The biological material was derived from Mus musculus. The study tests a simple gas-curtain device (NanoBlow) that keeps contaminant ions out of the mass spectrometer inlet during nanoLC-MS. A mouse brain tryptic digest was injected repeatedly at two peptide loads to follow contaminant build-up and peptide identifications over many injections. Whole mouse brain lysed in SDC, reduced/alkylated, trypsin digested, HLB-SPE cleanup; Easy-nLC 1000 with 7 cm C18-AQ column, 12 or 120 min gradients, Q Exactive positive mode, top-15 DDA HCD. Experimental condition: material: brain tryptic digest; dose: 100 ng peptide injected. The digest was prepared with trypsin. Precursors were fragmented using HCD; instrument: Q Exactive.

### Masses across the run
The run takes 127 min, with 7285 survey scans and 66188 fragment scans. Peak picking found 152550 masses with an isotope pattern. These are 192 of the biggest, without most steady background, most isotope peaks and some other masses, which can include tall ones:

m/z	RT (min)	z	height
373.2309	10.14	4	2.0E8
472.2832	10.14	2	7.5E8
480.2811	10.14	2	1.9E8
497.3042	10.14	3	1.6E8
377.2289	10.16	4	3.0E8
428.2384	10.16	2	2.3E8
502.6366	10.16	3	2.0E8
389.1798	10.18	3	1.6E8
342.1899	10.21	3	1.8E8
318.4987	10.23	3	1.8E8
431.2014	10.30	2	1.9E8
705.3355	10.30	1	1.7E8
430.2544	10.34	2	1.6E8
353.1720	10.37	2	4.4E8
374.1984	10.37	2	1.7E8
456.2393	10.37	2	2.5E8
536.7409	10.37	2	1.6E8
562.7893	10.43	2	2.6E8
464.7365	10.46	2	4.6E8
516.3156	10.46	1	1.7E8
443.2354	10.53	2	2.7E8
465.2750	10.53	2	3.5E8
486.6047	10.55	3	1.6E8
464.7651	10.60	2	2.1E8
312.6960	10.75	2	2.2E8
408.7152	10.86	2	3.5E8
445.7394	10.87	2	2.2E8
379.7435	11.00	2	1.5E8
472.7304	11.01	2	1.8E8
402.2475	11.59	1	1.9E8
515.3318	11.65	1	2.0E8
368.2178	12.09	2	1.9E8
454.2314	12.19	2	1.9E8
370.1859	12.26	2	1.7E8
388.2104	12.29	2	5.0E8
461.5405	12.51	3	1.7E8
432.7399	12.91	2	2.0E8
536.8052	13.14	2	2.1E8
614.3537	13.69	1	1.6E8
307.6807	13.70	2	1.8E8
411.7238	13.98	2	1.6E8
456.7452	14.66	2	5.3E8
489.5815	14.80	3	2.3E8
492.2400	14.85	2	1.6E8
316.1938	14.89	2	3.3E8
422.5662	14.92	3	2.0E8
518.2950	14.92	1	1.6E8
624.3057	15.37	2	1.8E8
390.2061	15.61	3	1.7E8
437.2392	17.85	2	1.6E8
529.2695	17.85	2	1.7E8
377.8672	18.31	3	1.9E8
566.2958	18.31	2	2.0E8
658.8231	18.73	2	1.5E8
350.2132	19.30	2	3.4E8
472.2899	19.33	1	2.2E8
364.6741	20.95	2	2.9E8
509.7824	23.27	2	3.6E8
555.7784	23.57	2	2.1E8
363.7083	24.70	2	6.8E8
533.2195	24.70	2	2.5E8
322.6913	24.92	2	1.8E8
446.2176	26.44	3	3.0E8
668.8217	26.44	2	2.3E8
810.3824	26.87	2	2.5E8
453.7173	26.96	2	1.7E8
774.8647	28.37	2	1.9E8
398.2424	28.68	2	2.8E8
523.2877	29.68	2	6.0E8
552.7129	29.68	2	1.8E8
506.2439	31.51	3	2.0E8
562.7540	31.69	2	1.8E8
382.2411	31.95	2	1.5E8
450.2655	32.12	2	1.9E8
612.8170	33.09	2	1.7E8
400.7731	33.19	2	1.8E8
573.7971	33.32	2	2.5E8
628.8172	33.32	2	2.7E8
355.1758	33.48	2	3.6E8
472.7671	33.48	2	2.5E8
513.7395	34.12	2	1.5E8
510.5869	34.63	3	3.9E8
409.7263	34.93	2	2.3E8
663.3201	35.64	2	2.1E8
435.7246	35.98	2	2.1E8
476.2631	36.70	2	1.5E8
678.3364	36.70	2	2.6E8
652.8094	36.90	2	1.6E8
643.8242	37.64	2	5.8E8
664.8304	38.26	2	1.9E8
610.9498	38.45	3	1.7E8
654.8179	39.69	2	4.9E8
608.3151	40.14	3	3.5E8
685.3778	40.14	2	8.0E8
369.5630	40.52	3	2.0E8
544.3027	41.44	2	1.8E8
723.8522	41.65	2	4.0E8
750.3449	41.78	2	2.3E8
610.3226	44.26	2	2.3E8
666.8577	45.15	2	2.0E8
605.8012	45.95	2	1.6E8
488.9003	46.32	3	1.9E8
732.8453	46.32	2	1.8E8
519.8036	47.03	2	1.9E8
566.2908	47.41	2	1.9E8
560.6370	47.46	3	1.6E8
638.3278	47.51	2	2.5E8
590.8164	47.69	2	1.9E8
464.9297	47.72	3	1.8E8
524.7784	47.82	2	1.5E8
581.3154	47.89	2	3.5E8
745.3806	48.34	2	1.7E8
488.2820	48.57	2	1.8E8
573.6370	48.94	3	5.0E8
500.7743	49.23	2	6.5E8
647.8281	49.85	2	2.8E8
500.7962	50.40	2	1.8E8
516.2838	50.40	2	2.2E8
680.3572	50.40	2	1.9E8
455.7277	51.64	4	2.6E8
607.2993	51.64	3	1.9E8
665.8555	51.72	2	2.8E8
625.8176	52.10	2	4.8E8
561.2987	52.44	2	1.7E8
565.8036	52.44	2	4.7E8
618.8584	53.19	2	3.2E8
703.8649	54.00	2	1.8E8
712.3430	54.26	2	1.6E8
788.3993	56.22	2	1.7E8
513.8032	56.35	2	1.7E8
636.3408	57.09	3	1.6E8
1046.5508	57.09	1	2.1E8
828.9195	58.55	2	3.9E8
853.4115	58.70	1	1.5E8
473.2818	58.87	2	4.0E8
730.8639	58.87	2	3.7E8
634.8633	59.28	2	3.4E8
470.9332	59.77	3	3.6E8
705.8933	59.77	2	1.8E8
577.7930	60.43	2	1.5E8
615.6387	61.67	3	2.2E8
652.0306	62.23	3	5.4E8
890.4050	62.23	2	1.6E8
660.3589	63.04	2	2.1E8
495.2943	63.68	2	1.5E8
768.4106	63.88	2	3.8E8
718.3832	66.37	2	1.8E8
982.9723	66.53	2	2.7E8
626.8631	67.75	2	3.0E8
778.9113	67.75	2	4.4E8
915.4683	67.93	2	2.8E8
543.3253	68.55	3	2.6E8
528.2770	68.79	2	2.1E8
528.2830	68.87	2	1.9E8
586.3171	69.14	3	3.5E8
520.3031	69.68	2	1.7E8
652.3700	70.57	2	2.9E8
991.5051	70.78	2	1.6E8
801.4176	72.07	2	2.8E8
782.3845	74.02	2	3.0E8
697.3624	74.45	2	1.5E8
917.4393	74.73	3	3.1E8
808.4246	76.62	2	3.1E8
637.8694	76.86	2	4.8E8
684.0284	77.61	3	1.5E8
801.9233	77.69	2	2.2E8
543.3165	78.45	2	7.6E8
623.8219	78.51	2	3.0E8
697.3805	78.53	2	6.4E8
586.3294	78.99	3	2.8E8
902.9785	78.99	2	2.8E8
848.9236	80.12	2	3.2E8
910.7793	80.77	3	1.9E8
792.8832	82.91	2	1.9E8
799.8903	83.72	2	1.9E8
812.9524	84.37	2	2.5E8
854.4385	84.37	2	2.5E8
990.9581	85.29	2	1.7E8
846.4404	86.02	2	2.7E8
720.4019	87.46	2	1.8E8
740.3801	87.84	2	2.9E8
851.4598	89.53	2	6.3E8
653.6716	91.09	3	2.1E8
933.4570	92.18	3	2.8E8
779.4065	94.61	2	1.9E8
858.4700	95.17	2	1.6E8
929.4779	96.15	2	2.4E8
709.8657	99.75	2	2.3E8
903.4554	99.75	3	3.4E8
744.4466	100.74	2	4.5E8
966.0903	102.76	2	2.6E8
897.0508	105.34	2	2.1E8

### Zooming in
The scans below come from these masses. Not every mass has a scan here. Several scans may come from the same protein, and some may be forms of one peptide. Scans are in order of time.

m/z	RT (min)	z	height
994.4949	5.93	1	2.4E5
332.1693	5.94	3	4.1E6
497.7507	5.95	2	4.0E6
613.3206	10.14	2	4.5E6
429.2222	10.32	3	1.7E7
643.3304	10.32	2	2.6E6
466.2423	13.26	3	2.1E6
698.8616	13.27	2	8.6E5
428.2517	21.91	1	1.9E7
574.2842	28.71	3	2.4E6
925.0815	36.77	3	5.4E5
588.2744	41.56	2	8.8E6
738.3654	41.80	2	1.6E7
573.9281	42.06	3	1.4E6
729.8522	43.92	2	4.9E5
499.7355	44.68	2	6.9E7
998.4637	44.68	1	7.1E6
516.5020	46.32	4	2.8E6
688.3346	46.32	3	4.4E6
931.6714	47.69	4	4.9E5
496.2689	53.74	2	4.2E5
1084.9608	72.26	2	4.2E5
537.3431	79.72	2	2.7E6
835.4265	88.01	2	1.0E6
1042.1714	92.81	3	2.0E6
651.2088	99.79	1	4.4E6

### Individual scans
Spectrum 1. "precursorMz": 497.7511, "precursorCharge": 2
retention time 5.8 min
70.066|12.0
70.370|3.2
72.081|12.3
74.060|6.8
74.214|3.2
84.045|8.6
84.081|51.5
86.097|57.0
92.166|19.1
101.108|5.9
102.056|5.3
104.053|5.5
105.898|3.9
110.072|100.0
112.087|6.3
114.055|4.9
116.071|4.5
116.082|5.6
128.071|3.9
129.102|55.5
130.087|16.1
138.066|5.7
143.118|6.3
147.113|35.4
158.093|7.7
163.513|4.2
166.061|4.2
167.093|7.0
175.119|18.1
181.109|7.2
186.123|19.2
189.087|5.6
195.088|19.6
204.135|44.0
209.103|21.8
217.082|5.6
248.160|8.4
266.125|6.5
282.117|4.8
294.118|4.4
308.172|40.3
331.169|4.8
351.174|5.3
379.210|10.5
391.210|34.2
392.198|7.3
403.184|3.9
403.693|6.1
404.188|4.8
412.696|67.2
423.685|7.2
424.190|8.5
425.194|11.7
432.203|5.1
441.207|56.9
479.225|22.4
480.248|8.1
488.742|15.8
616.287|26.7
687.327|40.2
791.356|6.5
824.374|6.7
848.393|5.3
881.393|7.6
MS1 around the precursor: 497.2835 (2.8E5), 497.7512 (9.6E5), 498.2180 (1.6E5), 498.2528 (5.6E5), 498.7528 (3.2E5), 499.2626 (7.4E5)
Fragment assignments: 147.113 -> y1, 204.135 -> y2, 392.198 -> y4, 479.225 -> y5, 616.287 -> y6, 687.327 -> y7, 824.374 -> y8, 412.696 -> y8 2+, 881.393 -> y9, 441.207 -> y9 2+, 308.172 -> b3, 379.210 -> b4, 791.356 -> b8, 848.393 -> b9, 129.102 -> y1-H2O, 130.087 -> y1-NH3, 186.123 -> y2-H2O, 403.693 -> y8-H2O 2+, 404.188 -> y8-NH3 2+, 432.203 -> y9-H2O 2+, 143.118 -> a2, 488.742 -> parent-H2O 2+, 167.093 -> int(GH-CO), 181.109 -> int(HA-CO), 195.088 -> int(GH), 209.103 -> int(HA), 266.125 -> int(GHA), 403.184 -> int(GHAH), 84.081 -> immonium K-NH3, 86.097 -> immonium L/I, 101.108 -> immonium K, 104.053 -> immonium M, 110.072 -> immonium H
Top candidate: IGHAHSGMGK - very likely, 90%

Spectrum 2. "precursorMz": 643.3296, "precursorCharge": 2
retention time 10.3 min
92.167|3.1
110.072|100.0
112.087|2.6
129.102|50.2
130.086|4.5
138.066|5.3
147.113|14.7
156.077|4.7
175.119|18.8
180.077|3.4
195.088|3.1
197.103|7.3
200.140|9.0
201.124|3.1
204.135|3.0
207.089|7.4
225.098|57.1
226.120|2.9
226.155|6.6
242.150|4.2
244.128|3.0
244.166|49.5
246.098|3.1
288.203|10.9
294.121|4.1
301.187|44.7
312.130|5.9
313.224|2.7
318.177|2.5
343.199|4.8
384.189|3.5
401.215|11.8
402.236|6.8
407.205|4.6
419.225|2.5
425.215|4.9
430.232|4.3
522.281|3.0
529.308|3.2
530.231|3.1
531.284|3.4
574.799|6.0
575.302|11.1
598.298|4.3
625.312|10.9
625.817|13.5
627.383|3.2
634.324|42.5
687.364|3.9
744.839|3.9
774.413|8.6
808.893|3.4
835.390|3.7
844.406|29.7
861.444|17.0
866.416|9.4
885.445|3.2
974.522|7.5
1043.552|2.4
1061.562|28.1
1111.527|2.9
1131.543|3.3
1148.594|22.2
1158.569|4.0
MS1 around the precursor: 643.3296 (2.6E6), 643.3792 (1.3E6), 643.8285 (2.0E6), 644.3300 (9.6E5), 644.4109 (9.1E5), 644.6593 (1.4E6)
Fragment assignments: 175.119 -> y1, 401.215 -> y3, 529.308 -> y4, 774.413 -> y7, 861.444 -> y8, 974.522 -> y9, 1061.562 -> y10, 531.284 -> y10 2+, 1148.594 -> y11, 574.799 -> y11 2+, 225.098 -> b2, 312.130 -> b3, 425.215 -> b4, 885.445 -> b9, 384.189 -> y3-NH3, 1043.552 -> y10-H2O, 522.281 -> y10-H2O 2+, 207.089 -> b2-H2O, 294.121 -> b3-H2O, 407.205 -> b4-H2O, 197.103 -> a2, 634.324 -> parent-H2O 2+, 200.140 -> int(AK), 201.124 -> int(SL), 226.155 -> int(KP), 110.072 -> immonium H, 112.087 -> immonium R-NH3
Top candidate: HSSLSSSAKPER - near certain, 99%

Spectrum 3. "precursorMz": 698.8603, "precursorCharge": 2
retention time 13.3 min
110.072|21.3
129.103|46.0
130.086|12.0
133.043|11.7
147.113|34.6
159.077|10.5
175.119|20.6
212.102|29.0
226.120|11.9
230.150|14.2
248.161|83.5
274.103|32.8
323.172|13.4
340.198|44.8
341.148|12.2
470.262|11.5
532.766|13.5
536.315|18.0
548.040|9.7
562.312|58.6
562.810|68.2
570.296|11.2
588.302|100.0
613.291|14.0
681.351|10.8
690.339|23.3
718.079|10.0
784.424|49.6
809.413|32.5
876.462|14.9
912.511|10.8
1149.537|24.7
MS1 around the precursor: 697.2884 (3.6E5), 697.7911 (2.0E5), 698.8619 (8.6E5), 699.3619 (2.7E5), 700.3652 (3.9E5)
Fragment assignments: 147.113 -> y1, 248.161 -> y2, 588.302 -> y5, 784.424 -> y7, 912.511 -> y8, 562.312 -> y10 2+, 159.077 -> b2, 274.103 -> b3, 613.291 -> b6, 809.413 -> b8, 1149.537 -> b11, 129.103 -> y1-H2O, 130.086 -> y1-NH3, 230.150 -> y2-H2O, 570.296 -> y5-H2O, 690.339 -> parent-NH3 2+, 212.102 -> int(PN), 226.120 -> int(PQ), 340.198 -> int(PNK), 341.148 -> int(PQD), 536.315 -> int(PNKPV), 562.810 -> y10 2+ isotope
Top candidate: TGDPNKPVPQDTK - near certain, 99%

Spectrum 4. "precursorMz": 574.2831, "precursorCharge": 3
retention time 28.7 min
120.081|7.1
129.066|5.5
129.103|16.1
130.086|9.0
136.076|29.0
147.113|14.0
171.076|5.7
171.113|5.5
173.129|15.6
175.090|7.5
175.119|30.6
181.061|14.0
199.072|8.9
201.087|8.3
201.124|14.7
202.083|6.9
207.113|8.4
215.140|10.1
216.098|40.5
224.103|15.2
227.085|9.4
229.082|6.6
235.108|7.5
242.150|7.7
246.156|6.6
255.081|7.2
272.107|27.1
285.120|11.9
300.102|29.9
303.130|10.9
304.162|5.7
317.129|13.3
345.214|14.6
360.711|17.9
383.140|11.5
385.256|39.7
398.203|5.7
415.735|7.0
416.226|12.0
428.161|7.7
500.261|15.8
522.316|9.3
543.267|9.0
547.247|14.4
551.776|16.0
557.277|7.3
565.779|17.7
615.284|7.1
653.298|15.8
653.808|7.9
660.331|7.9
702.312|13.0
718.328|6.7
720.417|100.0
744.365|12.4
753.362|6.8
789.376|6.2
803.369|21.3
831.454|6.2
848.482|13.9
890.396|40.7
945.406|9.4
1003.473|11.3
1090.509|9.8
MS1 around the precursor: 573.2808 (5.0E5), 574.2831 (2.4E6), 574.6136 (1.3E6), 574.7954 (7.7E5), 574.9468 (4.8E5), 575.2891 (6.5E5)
Fragment assignments: 175.119 -> y1, 500.261 -> y4, 615.284 -> y5, 702.312 -> y6, 803.369 -> y7, 890.396 -> y8, 1003.473 -> y9, 1090.509 -> y10, 653.298 -> y12 2+, 753.362 -> y14 2+, 216.098 -> b2, 303.130 -> b3, 718.328 -> b7, 744.365 -> y14-H2O 2+, 199.072 -> b2-NH3, 285.120 -> b3-H2O, 398.203 -> b4-H2O
Top candidate: SQSLTNSLSTSDTSHR - near certain, 99%

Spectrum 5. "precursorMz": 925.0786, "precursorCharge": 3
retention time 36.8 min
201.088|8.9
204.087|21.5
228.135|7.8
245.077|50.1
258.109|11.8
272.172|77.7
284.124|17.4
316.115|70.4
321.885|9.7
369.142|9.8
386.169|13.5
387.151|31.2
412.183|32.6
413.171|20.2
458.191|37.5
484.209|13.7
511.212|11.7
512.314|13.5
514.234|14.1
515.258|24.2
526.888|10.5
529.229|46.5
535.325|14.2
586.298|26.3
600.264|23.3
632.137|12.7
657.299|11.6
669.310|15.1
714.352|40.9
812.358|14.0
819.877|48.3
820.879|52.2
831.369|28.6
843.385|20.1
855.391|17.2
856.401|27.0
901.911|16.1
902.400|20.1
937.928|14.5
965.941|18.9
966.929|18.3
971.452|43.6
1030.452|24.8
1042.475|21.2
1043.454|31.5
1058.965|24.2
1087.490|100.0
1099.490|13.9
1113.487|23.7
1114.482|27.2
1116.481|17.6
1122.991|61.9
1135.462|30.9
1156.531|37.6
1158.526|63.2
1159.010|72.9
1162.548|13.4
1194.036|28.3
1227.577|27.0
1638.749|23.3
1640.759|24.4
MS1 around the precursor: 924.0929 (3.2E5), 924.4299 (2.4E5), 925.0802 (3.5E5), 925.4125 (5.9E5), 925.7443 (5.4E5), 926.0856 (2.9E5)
Fragment assignments: nothing assigned
Top candidate: none found

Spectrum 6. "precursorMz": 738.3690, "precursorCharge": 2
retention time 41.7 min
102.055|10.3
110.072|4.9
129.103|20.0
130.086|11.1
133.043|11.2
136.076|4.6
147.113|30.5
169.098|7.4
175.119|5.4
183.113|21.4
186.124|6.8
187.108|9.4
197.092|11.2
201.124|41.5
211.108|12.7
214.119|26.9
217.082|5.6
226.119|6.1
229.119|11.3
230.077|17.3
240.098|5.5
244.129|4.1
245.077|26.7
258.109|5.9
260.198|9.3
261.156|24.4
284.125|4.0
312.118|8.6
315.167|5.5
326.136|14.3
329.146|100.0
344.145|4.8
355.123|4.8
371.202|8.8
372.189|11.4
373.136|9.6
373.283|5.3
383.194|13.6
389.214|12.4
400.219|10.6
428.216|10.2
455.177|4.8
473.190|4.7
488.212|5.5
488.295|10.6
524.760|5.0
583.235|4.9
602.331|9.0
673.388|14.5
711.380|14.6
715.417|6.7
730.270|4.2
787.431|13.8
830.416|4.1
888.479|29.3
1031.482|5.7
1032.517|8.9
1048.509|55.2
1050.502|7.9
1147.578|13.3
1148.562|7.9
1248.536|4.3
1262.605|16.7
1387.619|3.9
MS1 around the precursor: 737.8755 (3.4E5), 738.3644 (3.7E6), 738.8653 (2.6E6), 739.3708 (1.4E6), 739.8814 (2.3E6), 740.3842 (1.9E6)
Fragment assignments: 147.113 -> y1, 260.198 -> y2, 373.283 -> y3, 673.388 -> y6, 787.431 -> y7, 888.479 -> y8, 1048.509 -> y9, 524.760 -> y9 2+, 1147.578 -> y10, 1262.605 -> y11, 214.119 -> b2, 329.146 -> b3, 428.216 -> b4, 129.103 -> y1-H2O, 130.086 -> y1-NH3, 1031.482 -> y9-NH3, 197.092 -> b2-NH3, 312.118 -> b3-NH3, 186.124 -> a2, 400.219 -> a4, 201.124 -> int(DL-CO), 229.119 -> int(DL), 230.077 -> int(ND), 133.043 -> immonium C(cam)
Top candidate: VNDVC[Carbamidomethyl]TNGQDLIK - near certain, 99%

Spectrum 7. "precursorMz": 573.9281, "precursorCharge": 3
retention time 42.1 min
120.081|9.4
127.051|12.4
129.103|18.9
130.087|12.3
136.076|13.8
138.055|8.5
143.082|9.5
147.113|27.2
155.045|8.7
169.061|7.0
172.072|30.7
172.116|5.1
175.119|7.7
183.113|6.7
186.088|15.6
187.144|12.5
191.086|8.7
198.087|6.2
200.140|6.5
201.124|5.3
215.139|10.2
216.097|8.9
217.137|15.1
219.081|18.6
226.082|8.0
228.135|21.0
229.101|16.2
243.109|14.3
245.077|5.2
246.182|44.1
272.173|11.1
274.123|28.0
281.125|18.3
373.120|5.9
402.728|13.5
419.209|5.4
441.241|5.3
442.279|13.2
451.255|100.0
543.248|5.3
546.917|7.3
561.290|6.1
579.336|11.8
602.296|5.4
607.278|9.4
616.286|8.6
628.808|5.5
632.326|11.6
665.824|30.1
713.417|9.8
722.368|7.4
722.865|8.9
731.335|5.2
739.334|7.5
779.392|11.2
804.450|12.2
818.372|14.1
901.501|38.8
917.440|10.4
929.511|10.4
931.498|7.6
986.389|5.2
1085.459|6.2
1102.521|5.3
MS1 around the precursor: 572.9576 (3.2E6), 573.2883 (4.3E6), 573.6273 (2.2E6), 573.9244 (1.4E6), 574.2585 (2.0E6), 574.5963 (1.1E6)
Fragment assignments: 147.113 -> y1, 246.182 -> y2, 561.290 -> y5, 632.326 -> y6, 779.392 -> y7, 1102.521 -> y10, 616.286 -> y11 2+, 665.824 -> y12 2+, 739.334 -> y13 2+, 172.072 -> b2, 243.109 -> b3, 129.103 -> y1-H2O, 130.087 -> y1-NH3, 543.248 -> y10-NH3 2+, 607.278 -> y11-H2O 2+, 155.045 -> b2-NH3, 226.082 -> b3-NH3, 373.120 -> b4-NH3, 120.081 -> immonium F
Top candidate: GNAM[Oxidation]VEEGHFAAEDVK - near certain, 99%

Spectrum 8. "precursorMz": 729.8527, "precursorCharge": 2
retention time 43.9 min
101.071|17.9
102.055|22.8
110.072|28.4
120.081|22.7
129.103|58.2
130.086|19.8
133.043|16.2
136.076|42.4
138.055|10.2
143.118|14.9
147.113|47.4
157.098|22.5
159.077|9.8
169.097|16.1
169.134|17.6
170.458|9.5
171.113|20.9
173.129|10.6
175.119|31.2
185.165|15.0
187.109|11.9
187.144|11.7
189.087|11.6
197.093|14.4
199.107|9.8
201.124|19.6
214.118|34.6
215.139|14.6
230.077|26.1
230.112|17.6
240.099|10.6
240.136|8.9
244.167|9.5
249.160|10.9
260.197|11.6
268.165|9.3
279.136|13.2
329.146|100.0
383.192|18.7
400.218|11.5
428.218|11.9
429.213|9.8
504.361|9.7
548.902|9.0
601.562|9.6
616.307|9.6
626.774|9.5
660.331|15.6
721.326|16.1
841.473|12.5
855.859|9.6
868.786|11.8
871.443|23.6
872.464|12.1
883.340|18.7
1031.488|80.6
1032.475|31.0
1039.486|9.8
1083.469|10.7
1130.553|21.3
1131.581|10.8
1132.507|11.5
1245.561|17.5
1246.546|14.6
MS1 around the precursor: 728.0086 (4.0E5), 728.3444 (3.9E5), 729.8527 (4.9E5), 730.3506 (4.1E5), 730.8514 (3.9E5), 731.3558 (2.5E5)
Fragment assignments: 147.113 -> y1, 260.197 -> y2, 871.443 -> y8, 1031.488 -> y9, 1130.553 -> y10, 1245.561 -> y11, 214.118 -> b2, 329.146 -> b3, 428.218 -> b4, 129.103 -> y1-H2O, 130.086 -> y1-NH3, 197.093 -> b2-NH3, 400.218 -> a4, 721.326 -> parent-NH3 2+, 101.071 -> immonium Q, 133.043 -> immonium C(cam)
Top candidate: VNDVC[Carbamidomethyl]TN[Ammonia-loss]GQDLIK - toss-up, 45%; else VNDVC[Carbamidomethyl]TNGQ[Ammonia-loss]DLIK - long shot, 25%; else none of these - long shot, 30%

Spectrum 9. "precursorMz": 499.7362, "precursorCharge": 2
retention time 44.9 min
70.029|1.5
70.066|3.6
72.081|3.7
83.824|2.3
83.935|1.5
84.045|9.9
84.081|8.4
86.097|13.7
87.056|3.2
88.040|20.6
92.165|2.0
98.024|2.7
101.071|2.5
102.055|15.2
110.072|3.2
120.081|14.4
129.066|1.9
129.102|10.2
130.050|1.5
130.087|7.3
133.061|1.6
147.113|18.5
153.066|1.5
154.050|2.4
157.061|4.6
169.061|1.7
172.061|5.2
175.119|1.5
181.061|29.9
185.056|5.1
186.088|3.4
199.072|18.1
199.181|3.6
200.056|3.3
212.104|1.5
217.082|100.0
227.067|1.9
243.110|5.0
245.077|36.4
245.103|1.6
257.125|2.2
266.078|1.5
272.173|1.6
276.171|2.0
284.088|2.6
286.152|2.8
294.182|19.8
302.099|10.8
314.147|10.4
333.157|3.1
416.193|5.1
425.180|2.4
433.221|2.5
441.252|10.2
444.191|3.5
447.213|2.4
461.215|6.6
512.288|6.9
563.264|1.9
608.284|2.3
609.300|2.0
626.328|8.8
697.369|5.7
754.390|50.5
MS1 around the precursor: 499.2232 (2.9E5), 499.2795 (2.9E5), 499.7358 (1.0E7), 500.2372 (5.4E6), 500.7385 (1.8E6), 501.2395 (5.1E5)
Fragment assignments: 147.113 -> y1, 294.182 -> y2, 441.252 -> y3, 512.288 -> y4, 626.328 -> y5, 697.369 -> y6, 754.390 -> y7, 245.077 -> b2, 302.099 -> b3, 129.102 -> y1-H2O, 130.087 -> y1-NH3, 276.171 -> y2-H2O, 609.300 -> y5-NH3, 227.067 -> b2-H2O, 284.088 -> b3-H2O, 88.040 -> a1, 217.082 -> a2, 101.071 -> int(GA-CO), 129.066 -> int(GA), 186.088 -> int(AN), 243.110 -> int(GAN), 257.125 -> int(ANA), 314.147 -> int(GANA), 333.157 -> int(NAF), 84.045 -> immonium E-H2O, 84.081 -> immonium K-NH3, 87.056 -> immonium N, 102.055 -> immonium E, 120.081 -> immonium F
Top candidate: DEGANAFFK - near certain, 99%

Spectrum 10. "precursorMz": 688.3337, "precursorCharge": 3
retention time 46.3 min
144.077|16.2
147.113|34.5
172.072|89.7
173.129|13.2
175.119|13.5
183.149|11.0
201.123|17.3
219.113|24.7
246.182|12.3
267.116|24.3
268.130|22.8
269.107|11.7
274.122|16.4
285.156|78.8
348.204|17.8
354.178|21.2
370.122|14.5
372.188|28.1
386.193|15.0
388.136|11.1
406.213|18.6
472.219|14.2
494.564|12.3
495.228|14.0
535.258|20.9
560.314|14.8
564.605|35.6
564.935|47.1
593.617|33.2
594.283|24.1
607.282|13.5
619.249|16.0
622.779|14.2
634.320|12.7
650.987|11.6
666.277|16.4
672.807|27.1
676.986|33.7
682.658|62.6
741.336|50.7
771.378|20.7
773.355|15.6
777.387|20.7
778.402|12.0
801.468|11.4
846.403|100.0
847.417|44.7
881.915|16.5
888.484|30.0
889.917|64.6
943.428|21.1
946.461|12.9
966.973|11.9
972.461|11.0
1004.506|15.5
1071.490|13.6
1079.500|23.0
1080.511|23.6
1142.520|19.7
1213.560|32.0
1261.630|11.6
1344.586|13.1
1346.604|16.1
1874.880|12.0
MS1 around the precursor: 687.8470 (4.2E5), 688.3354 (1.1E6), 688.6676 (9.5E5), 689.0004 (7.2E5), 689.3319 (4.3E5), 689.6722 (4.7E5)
Fragment assignments: 147.113 -> y1, 246.182 -> y2, 406.213 -> y3, 535.258 -> y4, 268.130 -> y4 2+, 634.320 -> y5, 771.378 -> y6, 386.193 -> y6 2+, 943.428 -> y8, 472.219 -> y8 2+, 1071.490 -> y9, 1142.520 -> y10, 1213.560 -> y11, 607.282 -> y11 2+, 1344.586 -> y12, 672.807 -> y12 2+, 741.336 -> y13 2+, 846.403 -> y15 2+, 889.917 -> y16 2+, 593.617 -> y16 3+, 946.461 -> y17 2+, 172.072 -> b2, 285.156 -> b3, 372.188 -> b4, 1874.880 -> y17-NH3, 354.178 -> b4-H2O, 144.077 -> a2, 682.658 -> parent-NH3 3+, 173.129 -> int(LS-CO), 201.123 -> int(LS), 269.107 -> int(HM), 274.122 -> int(MAA), 348.204 -> int(PLH)
Top candidate: NGLSPLHMAAQGDHVEC[Carbamidomethyl]VK - near certain, 99%

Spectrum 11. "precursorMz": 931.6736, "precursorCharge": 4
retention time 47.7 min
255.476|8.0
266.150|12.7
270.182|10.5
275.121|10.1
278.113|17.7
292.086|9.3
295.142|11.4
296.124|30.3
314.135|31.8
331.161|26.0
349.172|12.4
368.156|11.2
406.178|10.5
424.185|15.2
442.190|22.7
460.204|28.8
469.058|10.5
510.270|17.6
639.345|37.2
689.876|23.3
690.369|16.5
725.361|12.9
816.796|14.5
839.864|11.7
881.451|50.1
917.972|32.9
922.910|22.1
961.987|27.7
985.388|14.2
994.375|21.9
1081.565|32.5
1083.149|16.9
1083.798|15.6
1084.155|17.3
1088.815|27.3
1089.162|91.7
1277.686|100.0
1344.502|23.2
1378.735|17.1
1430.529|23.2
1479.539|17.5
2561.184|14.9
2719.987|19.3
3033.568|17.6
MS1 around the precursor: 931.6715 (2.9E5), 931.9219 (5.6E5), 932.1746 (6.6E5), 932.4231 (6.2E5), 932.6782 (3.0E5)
Fragment assignments: 510.270 -> y4, 725.361 -> y6, 881.451 -> y8, 1081.565 -> y10, 1277.686 -> y12, 639.345 -> y12 2+, 1378.735 -> y13, 689.876 -> y13 2+, 917.972 -> y18 2+, 1088.815 -> y31 3+, 460.204 -> b4, 314.135 -> b3-H2O, 442.190 -> b4-H2O, 985.388 -> b18-NH3 2+, 270.182 -> int(LGV), 331.161 -> int(TTQ)
Top candidate: ETTQPETC[Carbamidomethyl]DGHGC[Carbamidomethyl]ETVSPSNSATPVSLGVQSPEHK - toss-up, 60%; else none of these - toss-up, 40%

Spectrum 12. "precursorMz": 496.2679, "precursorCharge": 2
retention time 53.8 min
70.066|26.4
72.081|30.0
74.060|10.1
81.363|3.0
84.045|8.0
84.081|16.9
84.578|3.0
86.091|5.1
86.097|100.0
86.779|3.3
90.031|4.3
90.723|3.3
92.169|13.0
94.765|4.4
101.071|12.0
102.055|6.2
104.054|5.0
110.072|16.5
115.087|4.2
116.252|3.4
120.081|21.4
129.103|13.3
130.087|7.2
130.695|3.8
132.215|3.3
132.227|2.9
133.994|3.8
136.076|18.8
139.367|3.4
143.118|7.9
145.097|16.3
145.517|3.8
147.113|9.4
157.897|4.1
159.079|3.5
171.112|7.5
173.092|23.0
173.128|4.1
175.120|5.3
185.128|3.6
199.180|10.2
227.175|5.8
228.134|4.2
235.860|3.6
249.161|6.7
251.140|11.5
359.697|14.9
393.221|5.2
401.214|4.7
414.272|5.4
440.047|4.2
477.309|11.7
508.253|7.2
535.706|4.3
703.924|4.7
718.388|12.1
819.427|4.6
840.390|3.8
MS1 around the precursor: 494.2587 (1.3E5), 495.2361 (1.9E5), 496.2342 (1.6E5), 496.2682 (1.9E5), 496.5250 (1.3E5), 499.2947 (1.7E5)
Fragment assignments: 175.120 -> y1, 393.221 -> y3, 508.253 -> y4, 718.388 -> y6, 359.697 -> y6 2+, 819.427 -> y7, 173.092 -> b2, 401.214 -> y7-H2O 2+, 74.060 -> a1, 145.097 -> a2, 70.066 -> immonium P, 86.097 -> immonium L/I, 120.081 -> immonium F
Top candidate: TATPLDAFR - near certain, 99%

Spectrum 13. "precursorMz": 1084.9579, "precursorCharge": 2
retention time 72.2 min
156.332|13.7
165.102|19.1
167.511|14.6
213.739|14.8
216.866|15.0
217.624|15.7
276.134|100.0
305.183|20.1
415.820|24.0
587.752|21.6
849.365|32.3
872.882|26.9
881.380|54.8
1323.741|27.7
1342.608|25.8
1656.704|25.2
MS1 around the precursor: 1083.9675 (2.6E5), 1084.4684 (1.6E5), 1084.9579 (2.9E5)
Fragment assignments: 881.380 -> y7
Top candidate: M[Oxidation]NEEIQEEPATSEDKDC[Carbamidomethyl]K - toss-up, 60%; else none of these - toss-up, 40%

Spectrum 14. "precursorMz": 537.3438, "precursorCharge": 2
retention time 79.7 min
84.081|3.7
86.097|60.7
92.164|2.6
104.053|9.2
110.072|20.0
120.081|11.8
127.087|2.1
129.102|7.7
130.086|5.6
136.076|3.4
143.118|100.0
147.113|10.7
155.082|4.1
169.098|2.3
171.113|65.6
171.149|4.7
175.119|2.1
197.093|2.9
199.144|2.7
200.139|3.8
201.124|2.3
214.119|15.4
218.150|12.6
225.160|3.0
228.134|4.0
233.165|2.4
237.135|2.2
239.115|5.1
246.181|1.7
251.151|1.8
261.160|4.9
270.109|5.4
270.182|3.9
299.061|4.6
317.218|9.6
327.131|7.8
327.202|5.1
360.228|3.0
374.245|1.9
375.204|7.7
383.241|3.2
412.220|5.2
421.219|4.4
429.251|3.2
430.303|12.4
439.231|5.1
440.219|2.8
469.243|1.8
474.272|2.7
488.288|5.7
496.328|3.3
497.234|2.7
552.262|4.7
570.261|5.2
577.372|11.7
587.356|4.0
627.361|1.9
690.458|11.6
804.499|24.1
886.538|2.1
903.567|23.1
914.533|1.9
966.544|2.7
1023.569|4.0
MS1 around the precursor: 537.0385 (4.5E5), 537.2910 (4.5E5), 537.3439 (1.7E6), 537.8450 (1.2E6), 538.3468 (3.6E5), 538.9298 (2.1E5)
Fragment assignments: 147.113 -> y1, 218.150 -> y2, 317.218 -> y3, 430.303 -> y4, 577.372 -> y5, 690.458 -> y6, 804.499 -> y7, 903.567 -> y8, 171.113 -> b2, 270.182 -> b3, 129.102 -> y1-H2O, 130.086 -> y1-NH3, 200.139 -> y2-H2O, 201.124 -> y2-NH3, 886.538 -> y8-NH3, 143.118 -> a2, 171.149 -> int(VV-CO), 199.144 -> int(VV), 214.119 -> int(VN), 228.134 -> int(NL), 233.165 -> int(LF-CO), 261.160 -> int(LF), 327.202 -> int(VNL), 360.228 -> int(FLV), 374.245 -> int(LFL), 375.204 -> int(NLF), 474.272 -> int(VNLF), 488.288 -> int(NLFL), 84.081 -> immonium K-NH3, 86.097 -> immonium L/I, 120.081 -> immonium F
Top candidate: AVVNLFLVAK - near certain, 99%
Probably co-isolated: HTVTMIPGDGIGPELMLHVK [z=4] - 239.115 -> b2, 246.181 -> y2, 383.241 -> y3, 439.231 -> b4, 496.328 -> y4, 966.544 -> y8, 1023.569 -> y9

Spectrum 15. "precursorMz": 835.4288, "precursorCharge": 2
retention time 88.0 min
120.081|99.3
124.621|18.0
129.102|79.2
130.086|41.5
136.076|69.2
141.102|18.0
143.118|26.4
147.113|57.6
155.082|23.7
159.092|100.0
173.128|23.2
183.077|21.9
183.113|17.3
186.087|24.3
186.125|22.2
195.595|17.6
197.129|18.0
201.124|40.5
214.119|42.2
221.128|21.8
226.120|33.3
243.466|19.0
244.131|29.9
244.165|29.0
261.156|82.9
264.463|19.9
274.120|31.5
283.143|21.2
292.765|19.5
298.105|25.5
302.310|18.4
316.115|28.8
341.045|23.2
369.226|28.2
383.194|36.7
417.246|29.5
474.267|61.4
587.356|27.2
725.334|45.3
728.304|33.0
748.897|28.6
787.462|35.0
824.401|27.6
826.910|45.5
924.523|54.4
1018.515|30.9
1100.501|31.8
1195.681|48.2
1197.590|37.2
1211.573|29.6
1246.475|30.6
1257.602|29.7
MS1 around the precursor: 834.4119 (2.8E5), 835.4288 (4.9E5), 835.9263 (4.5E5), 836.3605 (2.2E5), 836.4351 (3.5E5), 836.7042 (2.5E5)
Fragment assignments: 147.113 -> y1, 261.156 -> y2, 417.246 -> y4, 474.267 -> y5, 587.356 -> y6, 787.462 -> y8, 924.523 -> y9, 1195.681 -> y12, 748.897 -> y14 2+, 129.102 -> y1-H2O, 130.086 -> y1-NH3, 244.131 -> y2-NH3, 728.304 -> b6-H2O, 826.910 -> parent-NH3 2+, 214.119 -> int(GGV), 159.092 -> immonium W
Top candidate: [Acetyl]-MDWGTLHTVIGGVNK - near certain, 99%

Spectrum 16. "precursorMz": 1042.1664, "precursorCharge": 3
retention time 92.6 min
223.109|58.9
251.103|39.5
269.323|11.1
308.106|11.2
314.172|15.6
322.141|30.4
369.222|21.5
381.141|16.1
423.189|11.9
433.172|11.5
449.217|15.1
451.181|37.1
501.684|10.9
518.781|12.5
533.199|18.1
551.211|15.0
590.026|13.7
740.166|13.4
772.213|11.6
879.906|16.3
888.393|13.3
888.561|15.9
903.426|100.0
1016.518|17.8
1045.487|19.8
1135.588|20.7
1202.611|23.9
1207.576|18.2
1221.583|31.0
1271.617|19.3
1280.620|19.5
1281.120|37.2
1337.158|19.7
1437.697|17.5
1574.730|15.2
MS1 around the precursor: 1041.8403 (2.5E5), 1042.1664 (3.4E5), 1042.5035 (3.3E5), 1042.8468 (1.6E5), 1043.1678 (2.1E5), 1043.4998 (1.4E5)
Fragment assignments: 449.217 -> y4, 903.426 -> y8, 1016.518 -> y9, 1202.611 -> y11, 1280.620 -> y23 2+, 1337.158 -> y24 2+, 251.103 -> b2, 322.141 -> b3, 451.181 -> b4, 1207.576 -> y22-NH3 2+, 1271.617 -> y23-H2O 2+, 433.172 -> b4-H2O, 1045.487 -> b19-H2O 2+, 223.109 -> a2, 423.189 -> a4, 314.172 -> int(AEI), 1281.120 -> y23 2+ isotope
Top candidate: SYAEIEQTITLDHSEGFSVLPDELC[Carbamidomethyl]AAK selected as M+1 - likely, 65%; else SYAEIEQ[Deamidated]TITLDHSEGFSVLPDELC[Carbamidomethyl]AAK - long shot, 10%; else none of these - long shot, 25%

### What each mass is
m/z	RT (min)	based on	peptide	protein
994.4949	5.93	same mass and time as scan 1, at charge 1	IGHAHSGMGK	Syn2
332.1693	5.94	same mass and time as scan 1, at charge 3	IGHAHSGMGK	Syn2
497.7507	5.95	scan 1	IGHAHSGMGK	Syn2
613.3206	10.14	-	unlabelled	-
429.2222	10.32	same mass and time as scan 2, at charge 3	HSSLSSSAKPER	Ank2
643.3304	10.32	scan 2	HSSLSSSAKPER	Ank2
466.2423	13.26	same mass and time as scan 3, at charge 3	TGDPNKPVPQDTK	Nlgn3
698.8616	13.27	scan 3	TGDPNKPVPQDTK	Nlgn3
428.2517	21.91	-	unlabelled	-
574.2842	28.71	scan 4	SQSLTNSLSTSDTSHR	Syn3
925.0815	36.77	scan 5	unlabelled	-
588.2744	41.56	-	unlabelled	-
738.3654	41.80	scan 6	VNDVC[Carbamidomethyl]TNGQDLIK	Sptan1
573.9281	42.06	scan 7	GNAM[Oxidation]VEEGHFAAEDVK	Sptan1
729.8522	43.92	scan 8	VNDVC[Carbamidomethyl]TN[Ammonia-loss]GQDLIK (only a guess)	Sptan1, if the peptide is right
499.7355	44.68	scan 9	DEGANAFFK	Slc25a4
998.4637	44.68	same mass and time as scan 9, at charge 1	DEGANAFFK	Slc25a4
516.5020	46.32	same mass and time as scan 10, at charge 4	NGLSPLHMAAQGDHVEC[Carbamidomethyl]VK	Ank2
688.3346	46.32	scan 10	NGLSPLHMAAQGDHVEC[Carbamidomethyl]VK	Ank2
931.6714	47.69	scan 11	ETTQPETC[Carbamidomethyl]DGHGC[Carbamidomethyl]ETVSPSNSATPVSLGVQSPEHK (uncertain)	Ank2, if the peptide is right
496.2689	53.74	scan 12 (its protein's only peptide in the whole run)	TATPLDAFR	Gfod1 (rests on one peptide)
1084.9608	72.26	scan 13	M[Oxidation]NEEIQEEPATSEDKDC[Carbamidomethyl]K (uncertain)	Ank2, if the peptide is right
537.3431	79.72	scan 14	AVVNLFLVAK	Slc32a1
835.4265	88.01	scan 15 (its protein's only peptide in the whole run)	[Acetyl]-MDWGTLHTVIGGVNK	Gjb6 (rests on one peptide)
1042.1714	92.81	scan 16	SYAEIEQTITLDHSEGFSVLPDELC[Carbamidomethyl]AAK selected as M+1 (uncertain)	Ank2, if the peptide is right
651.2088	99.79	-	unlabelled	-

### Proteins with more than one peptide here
- Scans 2 and 10: 2 peptides of Ankyrin-2 (Ank2, Q8C8R3). These scans cover residues 331-349 and 1791-1802 of its 3898 residues. Scans 11, 13 and 16 may belong here too.
- Scans 6 and 7: 2 peptides of Spectrin alpha chain, non-erythrocytic 1 (Sptan1, P16546). These scans cover residues 847-862 and 1926-1938 of its 2472 residues. Scan 8 may belong here too.